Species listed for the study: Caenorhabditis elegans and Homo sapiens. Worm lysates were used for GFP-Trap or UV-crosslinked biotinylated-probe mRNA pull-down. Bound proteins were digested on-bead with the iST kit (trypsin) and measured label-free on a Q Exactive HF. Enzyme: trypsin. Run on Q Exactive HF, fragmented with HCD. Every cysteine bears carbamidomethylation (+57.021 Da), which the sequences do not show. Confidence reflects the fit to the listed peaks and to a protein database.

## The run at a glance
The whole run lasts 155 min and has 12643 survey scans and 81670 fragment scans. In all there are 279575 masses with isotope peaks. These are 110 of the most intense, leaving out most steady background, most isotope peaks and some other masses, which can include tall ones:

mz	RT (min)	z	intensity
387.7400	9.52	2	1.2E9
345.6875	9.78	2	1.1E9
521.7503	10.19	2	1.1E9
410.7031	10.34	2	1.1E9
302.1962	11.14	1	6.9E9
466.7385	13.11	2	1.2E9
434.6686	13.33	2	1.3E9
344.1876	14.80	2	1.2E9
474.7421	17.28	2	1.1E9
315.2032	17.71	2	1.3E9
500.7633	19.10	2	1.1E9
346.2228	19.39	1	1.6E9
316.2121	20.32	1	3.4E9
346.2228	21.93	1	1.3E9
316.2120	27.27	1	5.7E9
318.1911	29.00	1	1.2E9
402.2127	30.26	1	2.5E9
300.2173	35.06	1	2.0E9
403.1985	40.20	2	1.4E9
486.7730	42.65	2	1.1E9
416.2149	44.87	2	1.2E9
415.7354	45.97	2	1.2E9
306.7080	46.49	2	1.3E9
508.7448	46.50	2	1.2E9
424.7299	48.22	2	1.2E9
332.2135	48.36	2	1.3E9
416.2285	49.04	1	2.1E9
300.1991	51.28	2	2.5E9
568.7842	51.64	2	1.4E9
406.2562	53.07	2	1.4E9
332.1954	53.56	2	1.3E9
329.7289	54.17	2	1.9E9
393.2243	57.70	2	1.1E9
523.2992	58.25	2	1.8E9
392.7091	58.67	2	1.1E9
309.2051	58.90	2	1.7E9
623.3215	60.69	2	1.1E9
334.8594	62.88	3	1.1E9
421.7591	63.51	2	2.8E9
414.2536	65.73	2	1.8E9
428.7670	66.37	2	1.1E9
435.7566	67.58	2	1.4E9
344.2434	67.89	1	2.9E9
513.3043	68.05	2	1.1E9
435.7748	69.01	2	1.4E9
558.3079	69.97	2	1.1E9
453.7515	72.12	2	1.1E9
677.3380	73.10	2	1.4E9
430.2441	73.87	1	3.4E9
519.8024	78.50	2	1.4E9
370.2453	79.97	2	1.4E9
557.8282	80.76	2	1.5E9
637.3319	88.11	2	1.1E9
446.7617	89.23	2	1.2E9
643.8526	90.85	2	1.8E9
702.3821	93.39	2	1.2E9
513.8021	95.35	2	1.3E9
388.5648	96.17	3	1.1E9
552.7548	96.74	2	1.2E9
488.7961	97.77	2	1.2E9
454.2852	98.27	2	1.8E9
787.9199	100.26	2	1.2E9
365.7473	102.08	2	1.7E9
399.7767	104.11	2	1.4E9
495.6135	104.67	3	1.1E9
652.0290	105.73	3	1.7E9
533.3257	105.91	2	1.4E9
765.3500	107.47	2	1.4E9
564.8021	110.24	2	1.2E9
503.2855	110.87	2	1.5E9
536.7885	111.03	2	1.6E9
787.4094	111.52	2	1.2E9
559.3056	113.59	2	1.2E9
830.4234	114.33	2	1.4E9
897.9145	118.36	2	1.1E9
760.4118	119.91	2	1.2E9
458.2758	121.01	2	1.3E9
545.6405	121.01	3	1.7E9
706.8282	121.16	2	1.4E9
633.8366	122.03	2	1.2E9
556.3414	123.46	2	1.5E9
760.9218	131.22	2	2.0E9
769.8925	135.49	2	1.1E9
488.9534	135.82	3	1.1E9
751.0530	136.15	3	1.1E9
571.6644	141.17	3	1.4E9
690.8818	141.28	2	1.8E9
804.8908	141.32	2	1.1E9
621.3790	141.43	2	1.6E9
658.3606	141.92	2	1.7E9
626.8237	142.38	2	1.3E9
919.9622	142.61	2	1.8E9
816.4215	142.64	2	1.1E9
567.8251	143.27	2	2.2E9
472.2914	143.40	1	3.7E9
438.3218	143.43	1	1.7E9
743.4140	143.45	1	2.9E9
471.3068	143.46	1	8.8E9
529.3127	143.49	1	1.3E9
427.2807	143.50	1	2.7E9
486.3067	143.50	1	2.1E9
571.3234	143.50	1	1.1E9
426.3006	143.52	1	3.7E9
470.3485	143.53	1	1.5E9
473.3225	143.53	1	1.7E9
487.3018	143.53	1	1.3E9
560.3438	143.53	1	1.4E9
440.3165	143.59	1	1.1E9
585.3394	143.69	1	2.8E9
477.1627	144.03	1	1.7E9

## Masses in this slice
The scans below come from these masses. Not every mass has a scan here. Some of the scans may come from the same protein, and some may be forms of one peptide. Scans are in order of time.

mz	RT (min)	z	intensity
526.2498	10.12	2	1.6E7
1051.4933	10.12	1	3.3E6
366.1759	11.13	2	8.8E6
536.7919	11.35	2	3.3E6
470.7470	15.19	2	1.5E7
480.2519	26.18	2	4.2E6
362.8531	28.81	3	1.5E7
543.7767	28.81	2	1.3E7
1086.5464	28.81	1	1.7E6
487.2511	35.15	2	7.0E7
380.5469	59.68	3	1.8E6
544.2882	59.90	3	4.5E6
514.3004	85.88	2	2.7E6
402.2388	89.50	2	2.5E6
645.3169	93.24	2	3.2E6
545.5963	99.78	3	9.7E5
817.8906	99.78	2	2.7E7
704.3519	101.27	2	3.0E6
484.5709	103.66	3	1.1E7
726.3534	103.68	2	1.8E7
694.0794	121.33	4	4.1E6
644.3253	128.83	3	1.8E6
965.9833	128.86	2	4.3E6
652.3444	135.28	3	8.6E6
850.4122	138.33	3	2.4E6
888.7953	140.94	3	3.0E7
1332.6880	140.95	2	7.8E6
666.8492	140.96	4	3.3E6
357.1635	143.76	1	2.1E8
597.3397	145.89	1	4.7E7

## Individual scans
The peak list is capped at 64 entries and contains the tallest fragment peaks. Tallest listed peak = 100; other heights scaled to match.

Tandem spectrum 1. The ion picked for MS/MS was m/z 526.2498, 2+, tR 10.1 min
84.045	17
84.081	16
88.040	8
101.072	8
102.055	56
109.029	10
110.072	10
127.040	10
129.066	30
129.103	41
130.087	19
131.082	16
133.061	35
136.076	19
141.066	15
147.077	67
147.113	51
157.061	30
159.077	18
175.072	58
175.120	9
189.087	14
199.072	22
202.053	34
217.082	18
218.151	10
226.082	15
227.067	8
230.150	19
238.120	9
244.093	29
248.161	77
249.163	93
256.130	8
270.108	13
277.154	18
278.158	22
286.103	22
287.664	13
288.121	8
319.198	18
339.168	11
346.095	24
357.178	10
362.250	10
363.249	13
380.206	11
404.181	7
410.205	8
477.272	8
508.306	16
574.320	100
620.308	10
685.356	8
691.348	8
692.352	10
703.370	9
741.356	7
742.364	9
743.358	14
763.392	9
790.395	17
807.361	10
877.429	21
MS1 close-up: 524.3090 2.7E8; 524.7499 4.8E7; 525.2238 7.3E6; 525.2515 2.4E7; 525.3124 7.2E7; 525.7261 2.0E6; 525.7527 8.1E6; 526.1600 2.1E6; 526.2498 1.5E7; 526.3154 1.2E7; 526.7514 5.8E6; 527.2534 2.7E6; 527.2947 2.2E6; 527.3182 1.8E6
Fragment ions:
E-18 immonium 84.045
K-17 immonium 84.081
E immonium 102.055
y(1)-18 129.103
y(1)-17 130.087
a(2) 147.077
y(1) 147.113
b(2)-18 157.061
b(2) 175.072
y(2) 218.151
int PSA-18 238.120
b(3)-18 244.093
int PSA 256.130
y(6)^2+ 287.664
y(3) 319.198
int PSAT 357.178
y(5) 477.272
y(6) 574.320
y(7)-18 685.356
y(7) 703.370
y(8) 790.395
y(9) 877.429
Rank 1: SSSSEPSATAK
Confidence: confident
From: Guanyl-specific ribonuclease pgl-3 (pgl-3, G5EBV6)

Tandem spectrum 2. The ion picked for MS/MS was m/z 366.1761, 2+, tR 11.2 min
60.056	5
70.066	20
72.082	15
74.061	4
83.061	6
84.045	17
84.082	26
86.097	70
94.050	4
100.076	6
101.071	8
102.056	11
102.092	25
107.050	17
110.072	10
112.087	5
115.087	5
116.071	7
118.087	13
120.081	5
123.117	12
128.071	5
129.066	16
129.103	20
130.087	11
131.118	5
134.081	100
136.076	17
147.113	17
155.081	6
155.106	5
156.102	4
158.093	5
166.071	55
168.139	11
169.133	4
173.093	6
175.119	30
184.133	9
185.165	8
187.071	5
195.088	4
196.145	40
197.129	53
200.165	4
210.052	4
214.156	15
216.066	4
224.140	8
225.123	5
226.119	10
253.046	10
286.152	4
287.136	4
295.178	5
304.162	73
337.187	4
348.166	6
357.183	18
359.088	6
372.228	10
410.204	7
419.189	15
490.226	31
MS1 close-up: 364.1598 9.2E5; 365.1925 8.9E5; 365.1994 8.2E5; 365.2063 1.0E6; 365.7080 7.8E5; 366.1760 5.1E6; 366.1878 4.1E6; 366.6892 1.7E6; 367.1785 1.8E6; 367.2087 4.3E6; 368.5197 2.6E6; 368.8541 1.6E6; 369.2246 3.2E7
Fragment ions: none
Rank 1: no peptide assigned

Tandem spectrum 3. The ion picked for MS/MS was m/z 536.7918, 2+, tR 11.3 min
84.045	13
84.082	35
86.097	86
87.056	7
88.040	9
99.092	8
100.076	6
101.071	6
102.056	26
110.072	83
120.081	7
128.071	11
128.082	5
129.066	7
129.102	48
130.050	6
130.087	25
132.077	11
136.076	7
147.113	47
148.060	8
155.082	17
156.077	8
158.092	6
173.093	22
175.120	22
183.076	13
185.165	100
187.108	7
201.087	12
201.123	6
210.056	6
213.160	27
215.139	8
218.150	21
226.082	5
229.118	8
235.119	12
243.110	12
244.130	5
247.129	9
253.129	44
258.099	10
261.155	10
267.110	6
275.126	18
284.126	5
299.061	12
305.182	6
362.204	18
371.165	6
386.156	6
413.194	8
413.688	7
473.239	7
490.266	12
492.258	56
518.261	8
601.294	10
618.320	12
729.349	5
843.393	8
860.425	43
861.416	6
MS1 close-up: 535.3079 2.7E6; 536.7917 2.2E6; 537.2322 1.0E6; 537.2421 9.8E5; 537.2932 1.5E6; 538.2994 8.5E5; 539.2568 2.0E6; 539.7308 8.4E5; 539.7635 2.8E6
Fragment ions:
Q-17 immonium 84.045
K-17 immonium 84.082
L/I immonium 86.097
N immonium 87.056
Q immonium 101.071
y(1)-18 129.102
y(1)-17 130.087
y(1) 147.113
a(2) 185.165
y(2)-17 201.123
b(2) 213.160
y(2) 218.150
y(3) 305.182
y(4) 362.204
int NQQ 371.165
y(5)-17 473.239
y(5) 490.266
y(6)-17 601.294
y(6) 618.320
y(7)-17 729.349
y(8)-17 843.393
y(8) 860.425
Rank 1: LVNQQQGSAK
Confidence: confident
From: Pleiotropic regulator 1 (plrg-1, G5EEL2)

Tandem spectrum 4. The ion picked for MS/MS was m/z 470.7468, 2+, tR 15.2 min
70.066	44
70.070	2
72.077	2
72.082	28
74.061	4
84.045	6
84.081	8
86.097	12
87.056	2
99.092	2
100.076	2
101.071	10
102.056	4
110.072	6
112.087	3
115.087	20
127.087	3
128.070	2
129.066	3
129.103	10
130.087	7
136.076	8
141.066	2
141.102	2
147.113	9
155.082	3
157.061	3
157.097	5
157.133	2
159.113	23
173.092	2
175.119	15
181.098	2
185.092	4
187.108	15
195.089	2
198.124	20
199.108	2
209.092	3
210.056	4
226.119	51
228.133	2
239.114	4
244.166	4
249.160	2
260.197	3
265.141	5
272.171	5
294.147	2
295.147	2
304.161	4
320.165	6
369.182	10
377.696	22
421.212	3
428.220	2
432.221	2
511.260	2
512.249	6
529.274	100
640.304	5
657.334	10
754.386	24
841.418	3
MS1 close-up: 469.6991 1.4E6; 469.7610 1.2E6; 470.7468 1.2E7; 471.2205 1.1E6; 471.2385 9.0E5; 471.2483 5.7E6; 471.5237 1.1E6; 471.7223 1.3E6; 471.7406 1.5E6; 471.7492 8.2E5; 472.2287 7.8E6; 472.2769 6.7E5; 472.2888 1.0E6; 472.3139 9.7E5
Fragment ions:
P immonium 70.066
V immonium 72.082
E-18 immonium 84.045
Q immonium 101.071
E immonium 102.056
R-17 immonium 112.087
int SP-28 157.097
a(2) 159.113
y(1) 175.119
int SP 185.092
b(2) 187.108
int PQ-28 198.124
int PQ 226.119
y(4)^2+ 265.141
y(2) 304.161
y(5)-18^2+ 320.165
y(6)-17^2+ 369.182
y(6)^2+ 377.696
y(7)^2+ 421.212
y(3) 432.221
y(4)-18 511.260
y(4)-17 512.249
y(4) 529.274
y(5)-17 640.304
y(5) 657.334
y(6) 754.386
y(7) 841.418
Rank 1: VSPQPQER
Confidence: confident
From: Guanyl-specific ribonuclease pgl-3 (pgl-3, G5EBV6)

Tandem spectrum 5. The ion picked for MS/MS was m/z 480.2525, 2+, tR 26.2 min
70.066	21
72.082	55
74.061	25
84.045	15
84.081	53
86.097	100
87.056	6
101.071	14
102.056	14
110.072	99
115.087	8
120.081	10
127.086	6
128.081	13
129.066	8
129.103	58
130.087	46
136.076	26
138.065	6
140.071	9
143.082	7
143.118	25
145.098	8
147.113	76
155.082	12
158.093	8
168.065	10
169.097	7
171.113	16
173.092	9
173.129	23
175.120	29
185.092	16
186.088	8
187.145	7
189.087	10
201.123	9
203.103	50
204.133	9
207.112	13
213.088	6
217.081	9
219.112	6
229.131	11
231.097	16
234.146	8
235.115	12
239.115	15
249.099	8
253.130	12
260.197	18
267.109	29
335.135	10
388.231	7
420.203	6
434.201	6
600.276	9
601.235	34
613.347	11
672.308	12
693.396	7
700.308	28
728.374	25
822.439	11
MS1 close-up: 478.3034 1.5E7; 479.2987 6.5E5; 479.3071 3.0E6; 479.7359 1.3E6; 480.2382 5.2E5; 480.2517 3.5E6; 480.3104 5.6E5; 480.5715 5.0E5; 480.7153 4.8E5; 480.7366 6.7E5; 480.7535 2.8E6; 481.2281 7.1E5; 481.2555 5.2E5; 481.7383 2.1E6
Fragment ions:
V immonium 72.082
E-18 immonium 84.045
K-17 immonium 84.081
L/I immonium 86.097
N immonium 87.056
E immonium 102.056
H immonium 110.072
y(1)-18 129.103
y(1)-17 130.087
Y immonium 136.076
y(1) 147.113
a(2) 239.115
b(2)-18 249.099
y(2) 260.197
b(2) 267.109
int YGN 335.135
b(5) 601.235
a(6) 672.308
y(6) 693.396
b(6) 700.308
y(7) 822.439
Rank 1: HEYGNVIK
Confidence: confident
From: Pleiotropic regulator 1 (plrg-1, G5EEL2)

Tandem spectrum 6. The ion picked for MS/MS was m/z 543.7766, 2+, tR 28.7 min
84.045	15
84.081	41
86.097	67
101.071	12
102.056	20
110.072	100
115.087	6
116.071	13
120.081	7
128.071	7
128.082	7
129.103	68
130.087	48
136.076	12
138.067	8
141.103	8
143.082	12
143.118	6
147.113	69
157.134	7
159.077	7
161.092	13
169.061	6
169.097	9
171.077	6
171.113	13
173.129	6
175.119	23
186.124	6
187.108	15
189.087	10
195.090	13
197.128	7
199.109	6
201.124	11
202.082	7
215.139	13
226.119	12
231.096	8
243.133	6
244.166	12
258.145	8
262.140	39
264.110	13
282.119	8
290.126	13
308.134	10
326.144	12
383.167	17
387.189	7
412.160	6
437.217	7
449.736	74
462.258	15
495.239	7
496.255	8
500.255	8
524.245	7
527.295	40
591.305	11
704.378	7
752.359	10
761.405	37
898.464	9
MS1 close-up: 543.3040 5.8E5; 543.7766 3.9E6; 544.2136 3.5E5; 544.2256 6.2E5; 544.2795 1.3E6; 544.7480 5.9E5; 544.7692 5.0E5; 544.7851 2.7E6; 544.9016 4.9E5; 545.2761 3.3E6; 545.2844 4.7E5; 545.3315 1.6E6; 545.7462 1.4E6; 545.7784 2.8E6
Fragment ions:
E-18 immonium 84.045
K-17 immonium 84.081
L/I immonium 86.097
E immonium 102.056
H immonium 110.072
y(1)-18 129.103
y(1)-17 130.087
int GI-28 143.118
y(1) 147.113
a(2) 161.092
b(2)-18 171.077
int GI 171.113
int SL-28 173.129
b(2) 189.087
int HG 195.090
int SL 201.124
int IE-28 215.139
int IE 243.133
y(2) 262.140
b(3)-18 308.134
b(3) 326.144
b(4) 383.167
int GIES 387.189
int HGIE 437.217
y(8)^2+ 449.736
y(4) 462.258
b(5) 496.255
y(9)^2+ 500.255
y(5) 591.305
y(6) 704.378
y(7) 761.405
y(8) 898.464
Rank 1: STHGIESLDK
Confidence: confident
From: Aminopeptidase-like protein AC3.5 (AC3.5, Q17405)

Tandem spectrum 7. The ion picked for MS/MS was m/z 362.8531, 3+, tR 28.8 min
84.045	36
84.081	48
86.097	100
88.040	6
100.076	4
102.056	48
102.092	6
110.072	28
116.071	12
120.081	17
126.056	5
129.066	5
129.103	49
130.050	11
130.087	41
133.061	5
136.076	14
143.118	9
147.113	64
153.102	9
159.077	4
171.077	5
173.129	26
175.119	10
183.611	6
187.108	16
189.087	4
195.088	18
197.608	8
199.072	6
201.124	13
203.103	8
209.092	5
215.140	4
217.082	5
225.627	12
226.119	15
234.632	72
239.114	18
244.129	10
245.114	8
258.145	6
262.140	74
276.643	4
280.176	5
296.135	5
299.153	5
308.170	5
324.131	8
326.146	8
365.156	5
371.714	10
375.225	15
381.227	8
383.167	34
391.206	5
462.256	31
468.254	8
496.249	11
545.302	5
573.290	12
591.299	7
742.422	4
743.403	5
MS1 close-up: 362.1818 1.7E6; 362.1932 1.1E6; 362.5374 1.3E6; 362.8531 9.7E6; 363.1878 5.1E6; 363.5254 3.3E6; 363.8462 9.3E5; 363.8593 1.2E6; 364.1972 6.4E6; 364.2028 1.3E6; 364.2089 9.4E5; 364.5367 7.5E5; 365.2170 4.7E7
Same neutral mass as scan 6, at another charge and at about the same time. Shared peaks include scan 6's b(2), b(3), b(4), b(5), y(1), y(2), y(4) and y(5).
Fragment ions:
E-18 immonium 84.045
K-17 immonium 84.081
L/I immonium 86.097
D immonium 88.040
E immonium 102.056
H immonium 110.072
y(1)-18 129.103
y(1)-17 130.087
y(1) 147.113
b(2)-18 171.077
int SL-28 173.129
b(2) 189.087
int HG 195.088
int ES-18 199.072
int SL 201.124
int ES 217.082
int TH 239.114
y(2)-18 244.129
y(2)-17 245.114
y(2) 262.140
int THG 296.135
int HGI 308.170
b(3) 326.146
b(4)-18 365.156
y(3) 375.225
b(4) 383.167
y(4) 462.256
a(5) 468.254
b(5) 496.249
y(5)-18 573.290
y(5) 591.299
Rank 1: STHGIESLDK
Confidence: confident
From: Aminopeptidase-like protein AC3.5 (AC3.5, Q17405)

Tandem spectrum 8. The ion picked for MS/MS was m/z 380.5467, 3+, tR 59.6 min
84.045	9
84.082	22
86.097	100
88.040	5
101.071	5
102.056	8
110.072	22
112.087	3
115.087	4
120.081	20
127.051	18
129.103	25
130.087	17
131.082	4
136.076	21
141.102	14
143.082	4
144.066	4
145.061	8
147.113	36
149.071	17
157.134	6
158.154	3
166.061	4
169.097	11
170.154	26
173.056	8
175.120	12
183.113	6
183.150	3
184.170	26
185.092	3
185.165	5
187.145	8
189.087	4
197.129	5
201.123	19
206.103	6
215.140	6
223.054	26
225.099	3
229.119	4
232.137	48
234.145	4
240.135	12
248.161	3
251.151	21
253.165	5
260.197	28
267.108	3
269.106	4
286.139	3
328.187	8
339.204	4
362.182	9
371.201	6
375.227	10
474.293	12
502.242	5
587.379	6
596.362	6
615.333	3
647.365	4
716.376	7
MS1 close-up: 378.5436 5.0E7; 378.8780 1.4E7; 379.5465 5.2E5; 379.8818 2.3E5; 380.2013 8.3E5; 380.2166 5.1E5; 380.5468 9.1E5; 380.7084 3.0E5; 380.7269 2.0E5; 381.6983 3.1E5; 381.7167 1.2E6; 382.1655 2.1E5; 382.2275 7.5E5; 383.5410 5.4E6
Fragment ions:
K-17 immonium 84.082
L/I immonium 86.097
H immonium 110.072
y(1)-18 129.103
y(1)-17 130.087
a(2) 141.102
y(1) 147.113
b(2) 169.097
y(2) 234.145
b(3) 240.135
y(3) 371.201
y(4) 502.242
y(5) 615.333
y(6) 716.376
Rank 1: APAAITLMHSK
Confidence: confident
From: Aminopeptidase-like protein AC3.5 (AC3.5, Q17405)

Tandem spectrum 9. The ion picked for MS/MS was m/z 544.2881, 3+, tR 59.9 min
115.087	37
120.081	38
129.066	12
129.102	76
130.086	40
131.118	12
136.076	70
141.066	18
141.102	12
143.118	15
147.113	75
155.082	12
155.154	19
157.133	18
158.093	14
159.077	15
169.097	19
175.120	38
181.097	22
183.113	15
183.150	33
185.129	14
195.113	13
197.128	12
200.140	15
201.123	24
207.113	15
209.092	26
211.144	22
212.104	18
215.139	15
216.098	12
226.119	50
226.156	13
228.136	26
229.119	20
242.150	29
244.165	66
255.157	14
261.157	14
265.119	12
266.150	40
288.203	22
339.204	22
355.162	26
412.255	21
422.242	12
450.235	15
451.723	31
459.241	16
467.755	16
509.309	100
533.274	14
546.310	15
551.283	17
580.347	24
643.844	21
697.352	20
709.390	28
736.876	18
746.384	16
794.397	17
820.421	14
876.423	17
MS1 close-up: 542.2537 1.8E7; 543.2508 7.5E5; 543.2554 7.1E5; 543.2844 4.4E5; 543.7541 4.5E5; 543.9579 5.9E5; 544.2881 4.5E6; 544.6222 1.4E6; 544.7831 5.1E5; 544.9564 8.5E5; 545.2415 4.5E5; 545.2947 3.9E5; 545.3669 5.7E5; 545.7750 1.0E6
Fragment ions:
y(1)-18 129.102
y(1)-17 130.086
y(1) 147.113
b(2)-18 209.092
y(2)-18 226.156
y(2) 244.165
y(5)^2+ 255.157
int APP 266.150
int PLQ 339.204
int PQE 355.162
y(4) 412.255
b(4)-18 450.235
y(9)-17^2+ 459.241
y(9)^2+ 467.755
y(5) 509.309
b(5)-18 551.283
y(6) 580.347
b(6) 697.352
y(7) 709.390
b(7) 794.397
y(8)-17 820.421
Rank 1: EPLQTQPQEAPPAPK
Confidence: confident
From: Aminopeptidase-like protein AC3.5 (AC3.5, Q17405)

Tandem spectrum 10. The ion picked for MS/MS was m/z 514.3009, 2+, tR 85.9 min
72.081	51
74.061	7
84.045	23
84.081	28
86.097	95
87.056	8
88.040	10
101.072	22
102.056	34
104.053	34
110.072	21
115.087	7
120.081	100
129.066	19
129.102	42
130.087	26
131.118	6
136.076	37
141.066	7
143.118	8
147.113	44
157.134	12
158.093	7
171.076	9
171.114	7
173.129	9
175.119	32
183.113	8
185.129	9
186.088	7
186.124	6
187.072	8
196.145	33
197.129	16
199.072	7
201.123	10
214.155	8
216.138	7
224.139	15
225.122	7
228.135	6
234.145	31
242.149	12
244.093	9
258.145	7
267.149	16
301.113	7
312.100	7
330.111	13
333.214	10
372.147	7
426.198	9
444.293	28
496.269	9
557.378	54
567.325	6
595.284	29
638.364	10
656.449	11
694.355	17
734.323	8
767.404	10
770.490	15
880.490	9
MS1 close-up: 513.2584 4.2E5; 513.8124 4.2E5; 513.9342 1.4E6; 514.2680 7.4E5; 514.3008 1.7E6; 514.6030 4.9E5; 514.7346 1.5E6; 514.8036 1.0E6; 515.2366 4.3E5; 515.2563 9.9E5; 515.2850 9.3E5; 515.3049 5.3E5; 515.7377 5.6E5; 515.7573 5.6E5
Fragment ions:
V immonium 72.081
E-18 immonium 84.045
L/I immonium 86.097
N immonium 87.056
a(2) 101.072
E immonium 102.056
b(2) 129.066
y(1)-17 158.093
y(1) 175.119
int GEN 301.113
y(4) 444.293
y(5) 557.378
y(6) 656.449
y(7) 770.490
Rank 1: AGENVLAVVR
Confidence: confident
From: Putative endoplasmic reticulum metallopeptidase 1-A (B0495.7, Q09216)
Probable co-eluting peptide: ESMALQLEATYRK, charge 3, m/z 513.93; its peaks: y(1) 147.113, y(4) 567.325, y(5) 638.364, y(6) 767.404, y(7) 880.490

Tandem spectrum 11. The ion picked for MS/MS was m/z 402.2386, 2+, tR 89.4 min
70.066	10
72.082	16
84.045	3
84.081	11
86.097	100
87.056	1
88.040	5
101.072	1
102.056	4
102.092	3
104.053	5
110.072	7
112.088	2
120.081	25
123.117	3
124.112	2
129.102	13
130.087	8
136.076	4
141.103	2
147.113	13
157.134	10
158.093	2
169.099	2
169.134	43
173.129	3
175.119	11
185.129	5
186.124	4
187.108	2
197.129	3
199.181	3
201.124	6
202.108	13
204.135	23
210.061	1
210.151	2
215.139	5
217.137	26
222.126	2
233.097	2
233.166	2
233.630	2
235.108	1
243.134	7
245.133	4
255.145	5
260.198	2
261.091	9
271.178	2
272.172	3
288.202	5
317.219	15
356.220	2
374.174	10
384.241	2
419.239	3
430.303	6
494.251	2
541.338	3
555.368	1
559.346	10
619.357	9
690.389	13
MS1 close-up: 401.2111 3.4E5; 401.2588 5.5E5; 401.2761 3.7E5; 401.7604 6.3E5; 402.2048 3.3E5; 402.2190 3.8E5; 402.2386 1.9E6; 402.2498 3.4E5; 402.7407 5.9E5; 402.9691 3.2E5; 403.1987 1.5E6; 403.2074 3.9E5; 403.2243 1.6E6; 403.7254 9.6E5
Fragment ions:
E-18 immonium 84.045
K-17 immonium 84.081
L/I immonium 86.097
E immonium 102.056
M immonium 104.053
y(1)-18 129.102
y(1)-17 130.087
y(1) 147.113
y(2)-18 186.124
y(2)-17 187.108
y(2) 204.135
int EI-28 215.139
a(2) 217.137
int ME-28 233.097
int EI 243.134
b(2) 245.133
int ME 261.091
y(3) 317.219
int EII 356.220
b(3) 374.174
y(4) 430.303
y(5)-18 541.338
y(5) 559.346
y(6) 690.389
Rank 1: LMEIIGK
Confidence: confident
From: Corticoliberin (CRH, P06850, Homo sapiens)

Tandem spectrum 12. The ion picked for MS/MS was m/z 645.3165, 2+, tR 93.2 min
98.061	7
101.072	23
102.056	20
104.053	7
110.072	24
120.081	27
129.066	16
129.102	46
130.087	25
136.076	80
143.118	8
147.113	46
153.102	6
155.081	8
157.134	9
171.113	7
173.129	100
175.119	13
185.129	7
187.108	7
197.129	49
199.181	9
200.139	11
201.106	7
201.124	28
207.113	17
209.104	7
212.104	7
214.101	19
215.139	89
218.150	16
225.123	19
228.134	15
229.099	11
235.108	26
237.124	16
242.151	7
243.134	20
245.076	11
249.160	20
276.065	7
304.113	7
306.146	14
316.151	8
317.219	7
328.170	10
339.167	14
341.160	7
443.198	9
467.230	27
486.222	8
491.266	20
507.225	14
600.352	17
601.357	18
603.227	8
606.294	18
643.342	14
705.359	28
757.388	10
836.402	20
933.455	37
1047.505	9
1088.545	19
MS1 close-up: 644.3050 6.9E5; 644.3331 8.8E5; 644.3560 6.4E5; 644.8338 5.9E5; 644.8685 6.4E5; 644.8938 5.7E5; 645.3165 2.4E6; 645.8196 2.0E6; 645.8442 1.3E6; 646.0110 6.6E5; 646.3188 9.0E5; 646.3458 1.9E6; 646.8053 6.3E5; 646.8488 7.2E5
Fragment ions:
a(1) 102.056
M immonium 104.053
y(1)-18 129.102
y(1)-17 130.087
y(1) 147.113
y(2)-18 200.139
y(2)-17 201.124
a(2) 215.139
y(2) 218.150
b(2)-18 225.123
b(2) 243.134
int PMV 328.170
b(3)-18 339.167
int PMVD 443.198
y(8)^2+ 467.230
y(4) 491.266
int PMVDC 603.227
y(5) 606.294
y(6) 705.359
y(7) 836.402
y(8) 933.455
y(9) 1047.505
Rank 1: EINPMVDCIAK
Confidence: confident
From: DUF19 domain-containing protein (CELE_F55B11.3, O17893)

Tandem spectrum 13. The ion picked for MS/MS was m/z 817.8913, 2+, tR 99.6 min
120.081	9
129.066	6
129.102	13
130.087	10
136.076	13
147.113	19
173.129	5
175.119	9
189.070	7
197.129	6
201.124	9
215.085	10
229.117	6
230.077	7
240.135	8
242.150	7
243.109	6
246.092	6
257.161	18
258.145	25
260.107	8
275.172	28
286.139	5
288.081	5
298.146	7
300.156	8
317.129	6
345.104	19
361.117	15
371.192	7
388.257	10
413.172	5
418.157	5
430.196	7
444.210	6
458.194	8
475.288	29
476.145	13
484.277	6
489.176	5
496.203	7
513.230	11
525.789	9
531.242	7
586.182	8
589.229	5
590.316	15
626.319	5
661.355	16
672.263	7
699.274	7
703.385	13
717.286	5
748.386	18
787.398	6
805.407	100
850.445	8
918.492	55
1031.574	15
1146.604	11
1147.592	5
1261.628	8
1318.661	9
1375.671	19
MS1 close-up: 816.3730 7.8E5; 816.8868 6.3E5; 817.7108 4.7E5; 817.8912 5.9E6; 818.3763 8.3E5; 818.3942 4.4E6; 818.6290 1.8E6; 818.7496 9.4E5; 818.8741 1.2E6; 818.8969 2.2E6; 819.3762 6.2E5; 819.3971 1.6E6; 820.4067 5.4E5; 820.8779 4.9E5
Fragment ions:
b(2) 129.066
y(1)-18 129.102
y(1)-17 130.087
y(1) 147.113
int SI-28 173.129
int MG 189.070
int SI 201.124
int DL 229.117
int GGD 230.077
int IQ 242.150
int MGG 246.092
y(2)-18 257.161
y(2)-17 258.145
b(3) 260.107
y(2) 275.172
int GDD 288.081
b(4) 317.129
int GGDD 345.104
int MGGD 361.117
y(3) 388.257
int DSIQ 444.210
y(4) 475.288
b(6) 489.176
y(5) 590.316
y(6) 661.355
b(8)-18 699.274
b(8) 717.286
y(7) 748.386
y(8)-18 787.398
y(8) 805.407
y(9) 918.492
y(10) 1031.574
y(11) 1146.604
y(12) 1261.628
y(13) 1318.661
y(14) 1375.671
Rank 1: GAMGGDDLLGSADSIQK
Confidence: confident
From: Ground-like domain-containing protein (grd-5, O16462)

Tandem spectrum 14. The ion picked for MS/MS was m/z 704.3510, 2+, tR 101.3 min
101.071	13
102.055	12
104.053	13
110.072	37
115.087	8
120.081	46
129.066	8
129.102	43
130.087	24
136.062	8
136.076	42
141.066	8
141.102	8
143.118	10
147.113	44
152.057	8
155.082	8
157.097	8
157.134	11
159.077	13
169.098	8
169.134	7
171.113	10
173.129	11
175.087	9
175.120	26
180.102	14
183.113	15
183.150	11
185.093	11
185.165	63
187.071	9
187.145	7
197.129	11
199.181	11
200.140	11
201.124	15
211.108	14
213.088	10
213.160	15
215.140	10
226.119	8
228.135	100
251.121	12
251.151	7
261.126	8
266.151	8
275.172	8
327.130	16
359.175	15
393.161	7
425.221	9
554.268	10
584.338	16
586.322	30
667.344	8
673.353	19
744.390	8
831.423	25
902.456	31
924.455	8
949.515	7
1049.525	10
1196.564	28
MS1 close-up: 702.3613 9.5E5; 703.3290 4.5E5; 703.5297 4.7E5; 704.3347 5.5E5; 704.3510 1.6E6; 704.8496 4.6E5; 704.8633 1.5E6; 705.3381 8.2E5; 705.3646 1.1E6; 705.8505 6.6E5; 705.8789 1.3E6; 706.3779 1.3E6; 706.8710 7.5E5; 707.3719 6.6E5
Fragment ions:
M immonium 104.053
F immonium 120.081
y(1)-18 129.102
y(1)-17 130.087
y(1) 147.113
a(2) 200.140
b(2)-17 211.108
b(2) 228.135
int PDN 327.130
b(3) 359.175
int NMF 393.161
y(5) 586.322
y(6) 673.353
y(7) 744.390
y(8) 831.423
y(9) 902.456
y(10) 1049.525
Rank 1: LNMFASASPDNIK
Confidence: confident
From: Pleiotropic regulator 1 (plrg-1, G5EEL2)

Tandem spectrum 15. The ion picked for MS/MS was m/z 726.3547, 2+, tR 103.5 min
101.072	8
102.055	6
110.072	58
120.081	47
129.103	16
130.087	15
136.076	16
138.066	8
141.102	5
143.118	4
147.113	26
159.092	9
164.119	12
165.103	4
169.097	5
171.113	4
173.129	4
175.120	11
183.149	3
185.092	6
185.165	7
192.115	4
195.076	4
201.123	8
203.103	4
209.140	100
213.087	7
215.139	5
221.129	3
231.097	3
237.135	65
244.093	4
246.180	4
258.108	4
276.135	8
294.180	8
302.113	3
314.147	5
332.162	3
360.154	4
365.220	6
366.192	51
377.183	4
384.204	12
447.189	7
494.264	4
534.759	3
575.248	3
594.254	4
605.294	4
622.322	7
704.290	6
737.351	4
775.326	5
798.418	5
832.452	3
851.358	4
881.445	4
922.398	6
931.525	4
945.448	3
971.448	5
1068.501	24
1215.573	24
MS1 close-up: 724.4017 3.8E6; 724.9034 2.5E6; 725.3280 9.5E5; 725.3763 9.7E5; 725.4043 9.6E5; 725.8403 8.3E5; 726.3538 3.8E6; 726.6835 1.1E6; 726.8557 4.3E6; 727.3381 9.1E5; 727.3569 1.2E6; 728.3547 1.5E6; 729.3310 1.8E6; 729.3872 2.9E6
Fragment ions:
Q immonium 101.072
E immonium 102.055
H immonium 110.072
F immonium 120.081
y(1)-18 129.103
y(1)-17 130.087
y(1) 147.113
int PS 185.092
a(2) 209.140
b(2) 237.135
int DQ 244.093
int QE 258.108
y(2) 294.180
int FPS 332.162
y(3) 365.220
b(3)-18 366.192
b(3) 384.204
int PSFD 447.189
y(4) 494.264
y(9)^2+ 534.759
int PSFDQ 575.248
y(5)-17 605.294
y(5) 622.322
int PSFDQE 704.290
y(6) 737.351
y(8) 971.448
y(9) 1068.501
y(10) 1215.573
Rank 1: HVFPSFDQEAFK
Confidence: confident
From: Aminopeptidase-like protein AC3.5 (AC3.5, Q17405)

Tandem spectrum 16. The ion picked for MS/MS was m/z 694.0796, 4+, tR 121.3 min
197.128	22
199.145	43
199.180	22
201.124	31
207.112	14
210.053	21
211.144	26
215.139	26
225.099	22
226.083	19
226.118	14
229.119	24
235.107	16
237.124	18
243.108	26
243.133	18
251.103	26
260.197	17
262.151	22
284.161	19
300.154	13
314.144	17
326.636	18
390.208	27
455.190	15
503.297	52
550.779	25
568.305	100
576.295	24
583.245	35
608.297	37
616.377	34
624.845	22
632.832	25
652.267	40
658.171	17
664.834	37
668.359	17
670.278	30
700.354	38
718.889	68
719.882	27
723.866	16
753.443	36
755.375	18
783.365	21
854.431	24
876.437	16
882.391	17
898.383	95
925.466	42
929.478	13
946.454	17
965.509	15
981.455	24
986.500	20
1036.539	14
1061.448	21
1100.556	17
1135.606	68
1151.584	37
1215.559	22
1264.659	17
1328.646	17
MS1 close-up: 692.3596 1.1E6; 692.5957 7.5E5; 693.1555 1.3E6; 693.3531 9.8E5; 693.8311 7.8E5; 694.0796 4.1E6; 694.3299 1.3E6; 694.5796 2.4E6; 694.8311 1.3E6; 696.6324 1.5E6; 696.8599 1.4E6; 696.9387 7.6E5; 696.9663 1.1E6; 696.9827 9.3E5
Fragment ions:
b(2) 225.099
y(2) 262.151
int AID 300.154
int ANQ 314.144
b(6)-18^2+ 326.636
y(3) 390.208
b(4) 455.190
y(4) 503.297
y(9)^2+ 550.779
y(10)-64^2+ 576.295
b(5) 583.245
y(10)^2+ 608.297
y(5) 616.377
y(11)-64^2+ 632.832
b(6)-18 652.267
y(11)^2+ 664.834
y(12)-64^2+ 668.359
b(6) 670.278
y(12)^2+ 700.354
y(6) 753.443
y(13)-18^2+ 755.375
b(7) 783.365
b(8) 898.383
y(8)-64 965.509
b(9) 1061.448
y(9) 1100.556
y(10)-64 1151.584
y(10) 1215.559
y(11)-64 1264.659
y(11) 1328.646
Rank 1: HSTEQSLDYANQAIDAM[Oxidation]EHILQSR
Confidence: confident
From: Aminopeptidase-like protein AC3.5 (AC3.5, Q17405)

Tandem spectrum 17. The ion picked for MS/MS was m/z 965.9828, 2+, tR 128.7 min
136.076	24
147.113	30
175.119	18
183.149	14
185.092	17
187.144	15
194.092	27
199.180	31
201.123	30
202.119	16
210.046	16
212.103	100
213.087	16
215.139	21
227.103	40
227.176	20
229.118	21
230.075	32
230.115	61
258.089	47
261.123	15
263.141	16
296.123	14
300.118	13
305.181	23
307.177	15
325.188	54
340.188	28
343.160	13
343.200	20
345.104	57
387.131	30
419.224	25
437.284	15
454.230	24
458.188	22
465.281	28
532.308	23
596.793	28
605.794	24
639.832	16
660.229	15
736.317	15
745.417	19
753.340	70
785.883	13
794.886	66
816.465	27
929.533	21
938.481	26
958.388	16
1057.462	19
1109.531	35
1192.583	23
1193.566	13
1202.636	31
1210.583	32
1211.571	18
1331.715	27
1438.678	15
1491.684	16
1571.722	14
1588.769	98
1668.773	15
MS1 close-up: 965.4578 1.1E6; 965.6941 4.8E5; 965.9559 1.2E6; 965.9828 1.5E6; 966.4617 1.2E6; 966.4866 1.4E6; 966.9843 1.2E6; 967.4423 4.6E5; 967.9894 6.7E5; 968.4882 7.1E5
Fragment ions:
y(1) 147.113
int TI-28 187.144
y(2)-17 201.123
a(2) 202.119
b(2)-18 212.103
b(2)-17 213.087
int TI 215.139
int DL 229.118
b(2) 230.115
int PC 258.089
y(3) 305.181
b(3)-18 325.188
b(3) 343.200
int PCE 387.131
y(4) 419.224
y(9)^2+ 465.281
y(5) 532.308
int PCEGTD 660.229
y(7) 745.417
y(15)-18^2+ 785.883
y(15)^2+ 794.886
y(8) 816.465
y(9) 929.533
y(12) 1202.636
y(14) 1491.684
y(15)-17 1571.722
y(15) 1588.769
Rank 1: QTIPCEGTDLANVLNSAK
Confidence: confident
From: Guanyl-specific ribonuclease pgl-3 (pgl-3, G5EBV6)

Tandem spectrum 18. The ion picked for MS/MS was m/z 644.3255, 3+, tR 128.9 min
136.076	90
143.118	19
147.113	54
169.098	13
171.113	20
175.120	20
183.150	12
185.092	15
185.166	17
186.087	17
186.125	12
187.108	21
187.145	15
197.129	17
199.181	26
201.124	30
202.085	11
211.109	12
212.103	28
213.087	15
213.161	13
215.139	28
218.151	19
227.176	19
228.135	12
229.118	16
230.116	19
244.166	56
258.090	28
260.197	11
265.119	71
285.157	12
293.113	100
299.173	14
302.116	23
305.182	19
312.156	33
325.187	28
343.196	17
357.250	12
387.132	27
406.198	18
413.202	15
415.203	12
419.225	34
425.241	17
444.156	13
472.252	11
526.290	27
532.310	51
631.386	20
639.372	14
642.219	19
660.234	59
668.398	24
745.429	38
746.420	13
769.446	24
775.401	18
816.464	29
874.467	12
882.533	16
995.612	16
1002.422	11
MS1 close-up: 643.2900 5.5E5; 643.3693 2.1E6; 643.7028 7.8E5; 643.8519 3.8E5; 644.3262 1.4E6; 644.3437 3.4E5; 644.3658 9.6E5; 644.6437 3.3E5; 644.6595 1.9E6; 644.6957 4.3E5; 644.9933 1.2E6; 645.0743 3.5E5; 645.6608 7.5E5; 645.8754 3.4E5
Same neutral mass as scan 17, in a different charge state and at about the same time. Shared peaks include scan 17's b(2), b(3), y(1), y(3), y(4), y(5), y(7) and y(8).
Fragment ions:
y(1) 147.113
y(2)-17 201.124
b(2)-18 212.103
b(2)-17 213.087
y(2) 218.151
b(2) 230.116
int ANV 285.157
int LAN 299.173
y(3) 305.182
b(3)-18 325.187
b(3) 343.196
int PCE 387.132
y(4) 419.225
int PCEG 444.156
y(5) 532.310
y(6) 631.386
int PCEGTD 660.234
y(7) 745.429
y(8) 816.464
b(9) 1002.422
Rank 1: QTIPCEGTDLANVLNSAK
Confidence: confident
From: Guanyl-specific ribonuclease pgl-3 (pgl-3, G5EBV6)

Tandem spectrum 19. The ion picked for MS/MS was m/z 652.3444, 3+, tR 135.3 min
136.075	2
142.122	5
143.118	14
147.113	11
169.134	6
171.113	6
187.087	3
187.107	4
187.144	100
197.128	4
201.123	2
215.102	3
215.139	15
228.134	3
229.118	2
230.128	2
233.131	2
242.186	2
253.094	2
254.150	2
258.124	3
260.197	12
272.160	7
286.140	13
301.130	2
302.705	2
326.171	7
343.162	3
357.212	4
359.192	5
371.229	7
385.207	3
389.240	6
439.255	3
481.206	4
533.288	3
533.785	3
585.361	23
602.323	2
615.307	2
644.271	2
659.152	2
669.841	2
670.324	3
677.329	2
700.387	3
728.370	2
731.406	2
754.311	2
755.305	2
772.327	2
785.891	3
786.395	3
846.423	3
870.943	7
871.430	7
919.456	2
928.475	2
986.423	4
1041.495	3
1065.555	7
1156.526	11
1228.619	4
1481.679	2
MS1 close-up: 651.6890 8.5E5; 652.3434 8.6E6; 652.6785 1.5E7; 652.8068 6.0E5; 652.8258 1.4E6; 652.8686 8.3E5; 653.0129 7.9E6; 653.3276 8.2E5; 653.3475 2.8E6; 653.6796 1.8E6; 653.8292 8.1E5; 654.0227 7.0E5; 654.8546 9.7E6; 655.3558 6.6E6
Fragment ions:
Y immonium 136.075
int LG-28 143.118
y(1) 147.113
int LG 171.113
int DV-28 187.107
a(2) 187.144
b(2)-18 197.128
int ID-28 201.123
int DV 215.102
b(2) 215.139
int VQ 228.134
int ID 229.118
y(2)-18 242.186
int HD 253.094
b(3)-18 254.150
y(2) 260.197
b(3) 272.160
int GID 286.140
int YH 301.130
int LDP 326.171
int DVQ 343.162
y(3)-18 371.229
int GIDV 385.207
y(3) 389.240
int PVEL 439.255
int HDLD 481.206
y(9)^2+ 533.288
y(9)^2+ 13C 533.785
y(5) 585.361
y(11)-18^2+ 669.841
y(11)-17^2+ 670.324
y(6) 700.387
y(12)^2+ 728.370
y(13)^2+ 785.891
y(13)^2+ 13C 786.395
y(15)^2+ 870.943
y(9) 1065.555
y(10) 1228.619
Rank 1: TLGIDVQYHDLDPVELK
Confidence: confident
From: Large ribosomal subunit protein uL11m (mrpl-11, P34264)

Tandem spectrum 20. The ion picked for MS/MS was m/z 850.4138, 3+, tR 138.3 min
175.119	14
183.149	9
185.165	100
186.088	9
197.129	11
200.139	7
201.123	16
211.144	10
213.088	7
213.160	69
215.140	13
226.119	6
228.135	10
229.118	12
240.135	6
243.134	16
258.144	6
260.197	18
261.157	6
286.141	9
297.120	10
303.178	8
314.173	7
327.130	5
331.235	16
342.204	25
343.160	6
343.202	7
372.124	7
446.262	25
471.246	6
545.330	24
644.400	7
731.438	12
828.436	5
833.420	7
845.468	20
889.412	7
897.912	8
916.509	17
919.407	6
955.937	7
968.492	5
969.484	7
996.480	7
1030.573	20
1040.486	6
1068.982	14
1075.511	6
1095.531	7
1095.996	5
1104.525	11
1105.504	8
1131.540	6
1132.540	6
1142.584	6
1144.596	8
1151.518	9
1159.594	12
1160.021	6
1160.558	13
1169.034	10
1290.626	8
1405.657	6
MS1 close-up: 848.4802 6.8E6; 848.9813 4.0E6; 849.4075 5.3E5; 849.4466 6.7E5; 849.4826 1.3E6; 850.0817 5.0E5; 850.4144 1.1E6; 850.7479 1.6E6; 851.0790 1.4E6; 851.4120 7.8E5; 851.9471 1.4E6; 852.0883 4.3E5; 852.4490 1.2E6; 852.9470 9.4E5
Fragment ions:
y(2)-18 200.139
b(2) 201.123
y(3) 331.235
y(4) 446.262
y(9) 1095.531
Rank 1: SLSVGMKIDGDAFMCFRDADIAK with an M+2 precursor
Confidence: possible
From: DUF19 domain-containing protein (CELE_F55B11.3, O17893), if the peptide is right

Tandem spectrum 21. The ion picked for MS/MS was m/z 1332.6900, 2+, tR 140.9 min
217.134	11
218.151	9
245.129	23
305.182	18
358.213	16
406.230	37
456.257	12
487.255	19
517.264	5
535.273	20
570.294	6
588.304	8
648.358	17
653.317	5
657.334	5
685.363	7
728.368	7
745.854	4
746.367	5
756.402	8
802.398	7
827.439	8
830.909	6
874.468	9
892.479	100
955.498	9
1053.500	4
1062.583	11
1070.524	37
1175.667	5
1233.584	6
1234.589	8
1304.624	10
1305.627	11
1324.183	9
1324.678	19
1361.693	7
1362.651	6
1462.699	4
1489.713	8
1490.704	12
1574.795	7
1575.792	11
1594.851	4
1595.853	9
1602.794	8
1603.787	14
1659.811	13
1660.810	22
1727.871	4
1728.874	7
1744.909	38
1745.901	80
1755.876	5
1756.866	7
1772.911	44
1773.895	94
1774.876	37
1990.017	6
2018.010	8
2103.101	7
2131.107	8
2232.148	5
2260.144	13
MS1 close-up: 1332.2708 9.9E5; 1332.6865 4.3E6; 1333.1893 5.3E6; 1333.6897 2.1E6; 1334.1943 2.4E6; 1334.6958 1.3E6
Fragment ions:
int PF-28 217.134
y(2) 218.151
int PF 245.129
y(3) 305.182
int IPF 358.213
y(4) 406.230
b(4) 456.257
int PFLE 487.255
y(5)-18 517.264
y(5) 535.273
int PFLET 588.304
y(6) 648.358
b(6) 685.363
b(7) 756.402
b(8) 827.439
y(8)-18 874.468
y(8) 892.479
b(9) 955.498
b(10)-17 1053.500
y(10) 1062.583
b(10) 1070.524
y(11) 1175.667
b(11) 1233.584
b(11) 13C 1234.589
b(12) 1304.624
b(12) 13C 1305.627
p-17^2+ 1324.183
p-17^2+ 13C 1324.678
b(14) 1489.713
b(14) 13C 1490.704
a(15) 1574.795
a(15) 13C 1575.792
y(15) 1594.851
b(15) 1602.794
b(15) 13C 1603.787
b(16) 1659.811
b(16) 13C 1660.810
b(17)-17 1755.876
b(17)-17 13C 1756.866
Rank 1: RAVETQAAQDYAGQLGIPFLETSAK
Confidence: confident
From: RAB family (rab-1, Q9UAQ6)

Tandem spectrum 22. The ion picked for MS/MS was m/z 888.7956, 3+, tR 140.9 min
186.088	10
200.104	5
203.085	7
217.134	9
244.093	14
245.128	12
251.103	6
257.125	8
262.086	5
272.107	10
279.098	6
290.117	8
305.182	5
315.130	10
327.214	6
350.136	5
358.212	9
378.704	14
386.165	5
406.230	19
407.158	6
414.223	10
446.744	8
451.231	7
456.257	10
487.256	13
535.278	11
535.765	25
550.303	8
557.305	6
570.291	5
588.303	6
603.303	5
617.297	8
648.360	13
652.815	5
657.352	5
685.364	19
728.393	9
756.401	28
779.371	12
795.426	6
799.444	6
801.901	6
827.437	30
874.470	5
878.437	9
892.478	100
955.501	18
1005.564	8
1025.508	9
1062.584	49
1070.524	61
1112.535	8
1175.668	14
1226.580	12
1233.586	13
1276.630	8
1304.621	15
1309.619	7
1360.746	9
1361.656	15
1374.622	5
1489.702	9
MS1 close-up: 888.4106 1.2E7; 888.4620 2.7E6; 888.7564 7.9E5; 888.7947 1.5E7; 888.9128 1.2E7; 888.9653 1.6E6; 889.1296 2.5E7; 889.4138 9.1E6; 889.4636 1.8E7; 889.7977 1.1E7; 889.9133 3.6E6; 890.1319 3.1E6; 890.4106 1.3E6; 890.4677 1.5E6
The same neutral mass as scan 21, at another charge and at about the same time. Recurring here: scan 21's b(14), y(3), y(4), y(5), y(6), y(8), y(10) and y(11).
Fragment ions:
int GQ 186.088
int QA 200.104
int PF-28 217.134
int QD 244.093
int PF 245.128
int DY-28 251.103
int AGQ 257.125
int DY 279.098
y(3) 305.182
int AQD 315.130
b(3) 327.214
int DYA 350.136
int IPF 358.212
b(7)^2+ 378.704
int AAQD 386.165
y(4) 406.230
int QDY 407.158
b(8)^2+ 414.223
y(8)^2+ 446.744
b(4) 456.257
int PFLE 487.256
y(5) 535.278
b(10)^2+ 535.765
b(5) 557.305
int PFLET 588.303
b(11)^2+ 617.297
y(6) 648.360
b(12)^2+ 652.815
b(6) 685.364
b(7) 756.401
y(7) 795.426
a(8) 799.444
b(15)^2+ 801.901
b(8) 827.437
y(8)-18 874.470
b(17)-17^2+ 878.437
y(8) 892.478
b(9) 955.501
y(9) 1005.564
y(10) 1062.584
b(10) 1070.524
y(11) 1175.668
b(11) 1233.586
a(12) 1276.630
b(12) 1304.621
y(13) 1360.746
b(13) 1361.656
b(14) 1489.702
Rank 1: RAVETQAAQDYAGQLGIPFLETSAK
Confidence: confident
From: RAB family (rab-1, Q9UAQ6)
Probable co-eluting peptide: AMSIM[Oxidation]NSFVNDVFER, charge 2, m/z 888.41; its peaks: b(2) 203.085, b(3) 290.117, y(3) 451.231, y(4) 550.303, y(6) 779.371, y(8) 1025.508, y(9) 1112.535, y(10) 1226.580

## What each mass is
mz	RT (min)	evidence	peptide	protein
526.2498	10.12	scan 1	SSSSEPSATAK	pgl-3
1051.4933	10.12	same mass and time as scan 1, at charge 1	SSSSEPSATAK	pgl-3
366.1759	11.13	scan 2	not assigned	-
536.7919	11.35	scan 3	LVNQQQGSAK	plrg-1
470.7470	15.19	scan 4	VSPQPQER	pgl-3
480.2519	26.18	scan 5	HEYGNVIK	plrg-1
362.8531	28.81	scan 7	STHGIESLDK	AC3.5
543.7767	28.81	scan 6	STHGIESLDK	AC3.5
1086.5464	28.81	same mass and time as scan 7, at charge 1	STHGIESLDK	AC3.5
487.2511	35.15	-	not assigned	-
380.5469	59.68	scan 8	APAAITLMHSK	AC3.5
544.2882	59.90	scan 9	EPLQTQPQEAPPAPK	AC3.5
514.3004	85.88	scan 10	AGENVLAVVR	B0495.7
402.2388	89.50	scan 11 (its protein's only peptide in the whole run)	LMEIIGK	CRH (rests on one peptide)
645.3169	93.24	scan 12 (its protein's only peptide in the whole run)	EINPMVDCIAK	DUF19 domain-containing protein (O17893) (rests on one peptide)
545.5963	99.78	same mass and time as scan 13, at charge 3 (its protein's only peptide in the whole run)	GAMGGDDLLGSADSIQK	grd-5 (rests on one peptide)
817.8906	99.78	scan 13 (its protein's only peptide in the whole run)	GAMGGDDLLGSADSIQK	grd-5 (rests on one peptide)
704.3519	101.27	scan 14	LNMFASASPDNIK	plrg-1
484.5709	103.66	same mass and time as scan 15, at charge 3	HVFPSFDQEAFK	AC3.5
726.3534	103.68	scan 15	HVFPSFDQEAFK	AC3.5
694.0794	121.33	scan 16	HSTEQSLDYANQAIDAM[Oxidation]EHILQSR	AC3.5
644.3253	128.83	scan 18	QTIPCEGTDLANVLNSAK	pgl-3
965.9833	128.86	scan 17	QTIPCEGTDLANVLNSAK	pgl-3
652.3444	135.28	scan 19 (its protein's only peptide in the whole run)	TLGIDVQYHDLDPVELK	mrpl-11 (rests on one peptide)
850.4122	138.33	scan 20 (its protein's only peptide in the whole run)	SLSVGMKIDGDAFMCFRDADIAK with an M+2 precursor (uncertain)	DUF19 domain-containing protein (O17893), if the peptide is right (rests on one peptide)
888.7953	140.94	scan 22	RAVETQAAQDYAGQLGIPFLETSAK	rab-1
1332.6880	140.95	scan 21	RAVETQAAQDYAGQLGIPFLETSAK	rab-1
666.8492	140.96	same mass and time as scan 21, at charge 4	RAVETQAAQDYAGQLGIPFLETSAK	rab-1
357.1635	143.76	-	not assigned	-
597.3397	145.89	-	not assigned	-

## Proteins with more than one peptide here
- Scans 1, 4, 17 and 18: 3 peptides of Guanyl-specific ribonuclease pgl-3 (pgl-3, G5EBV6). These scans cover residues 448-458, 486-503 and 572-579 of its 693 residues.
- Scans 3, 5 and 14: 3 peptides of Pleiotropic regulator 1 (plrg-1, G5EEL2). These scans cover residues 72-79, 124-133 and 364-376 of its 494 residues.
- Scans 6, 7, 8, 9, 15 and 16: 5 peptides of Aminopeptidase-like protein AC3.5 (AC3.5, Q17405). These scans cover residues 43-57, 338-360, 419-442 and 1038-1047 of its 1090 residues.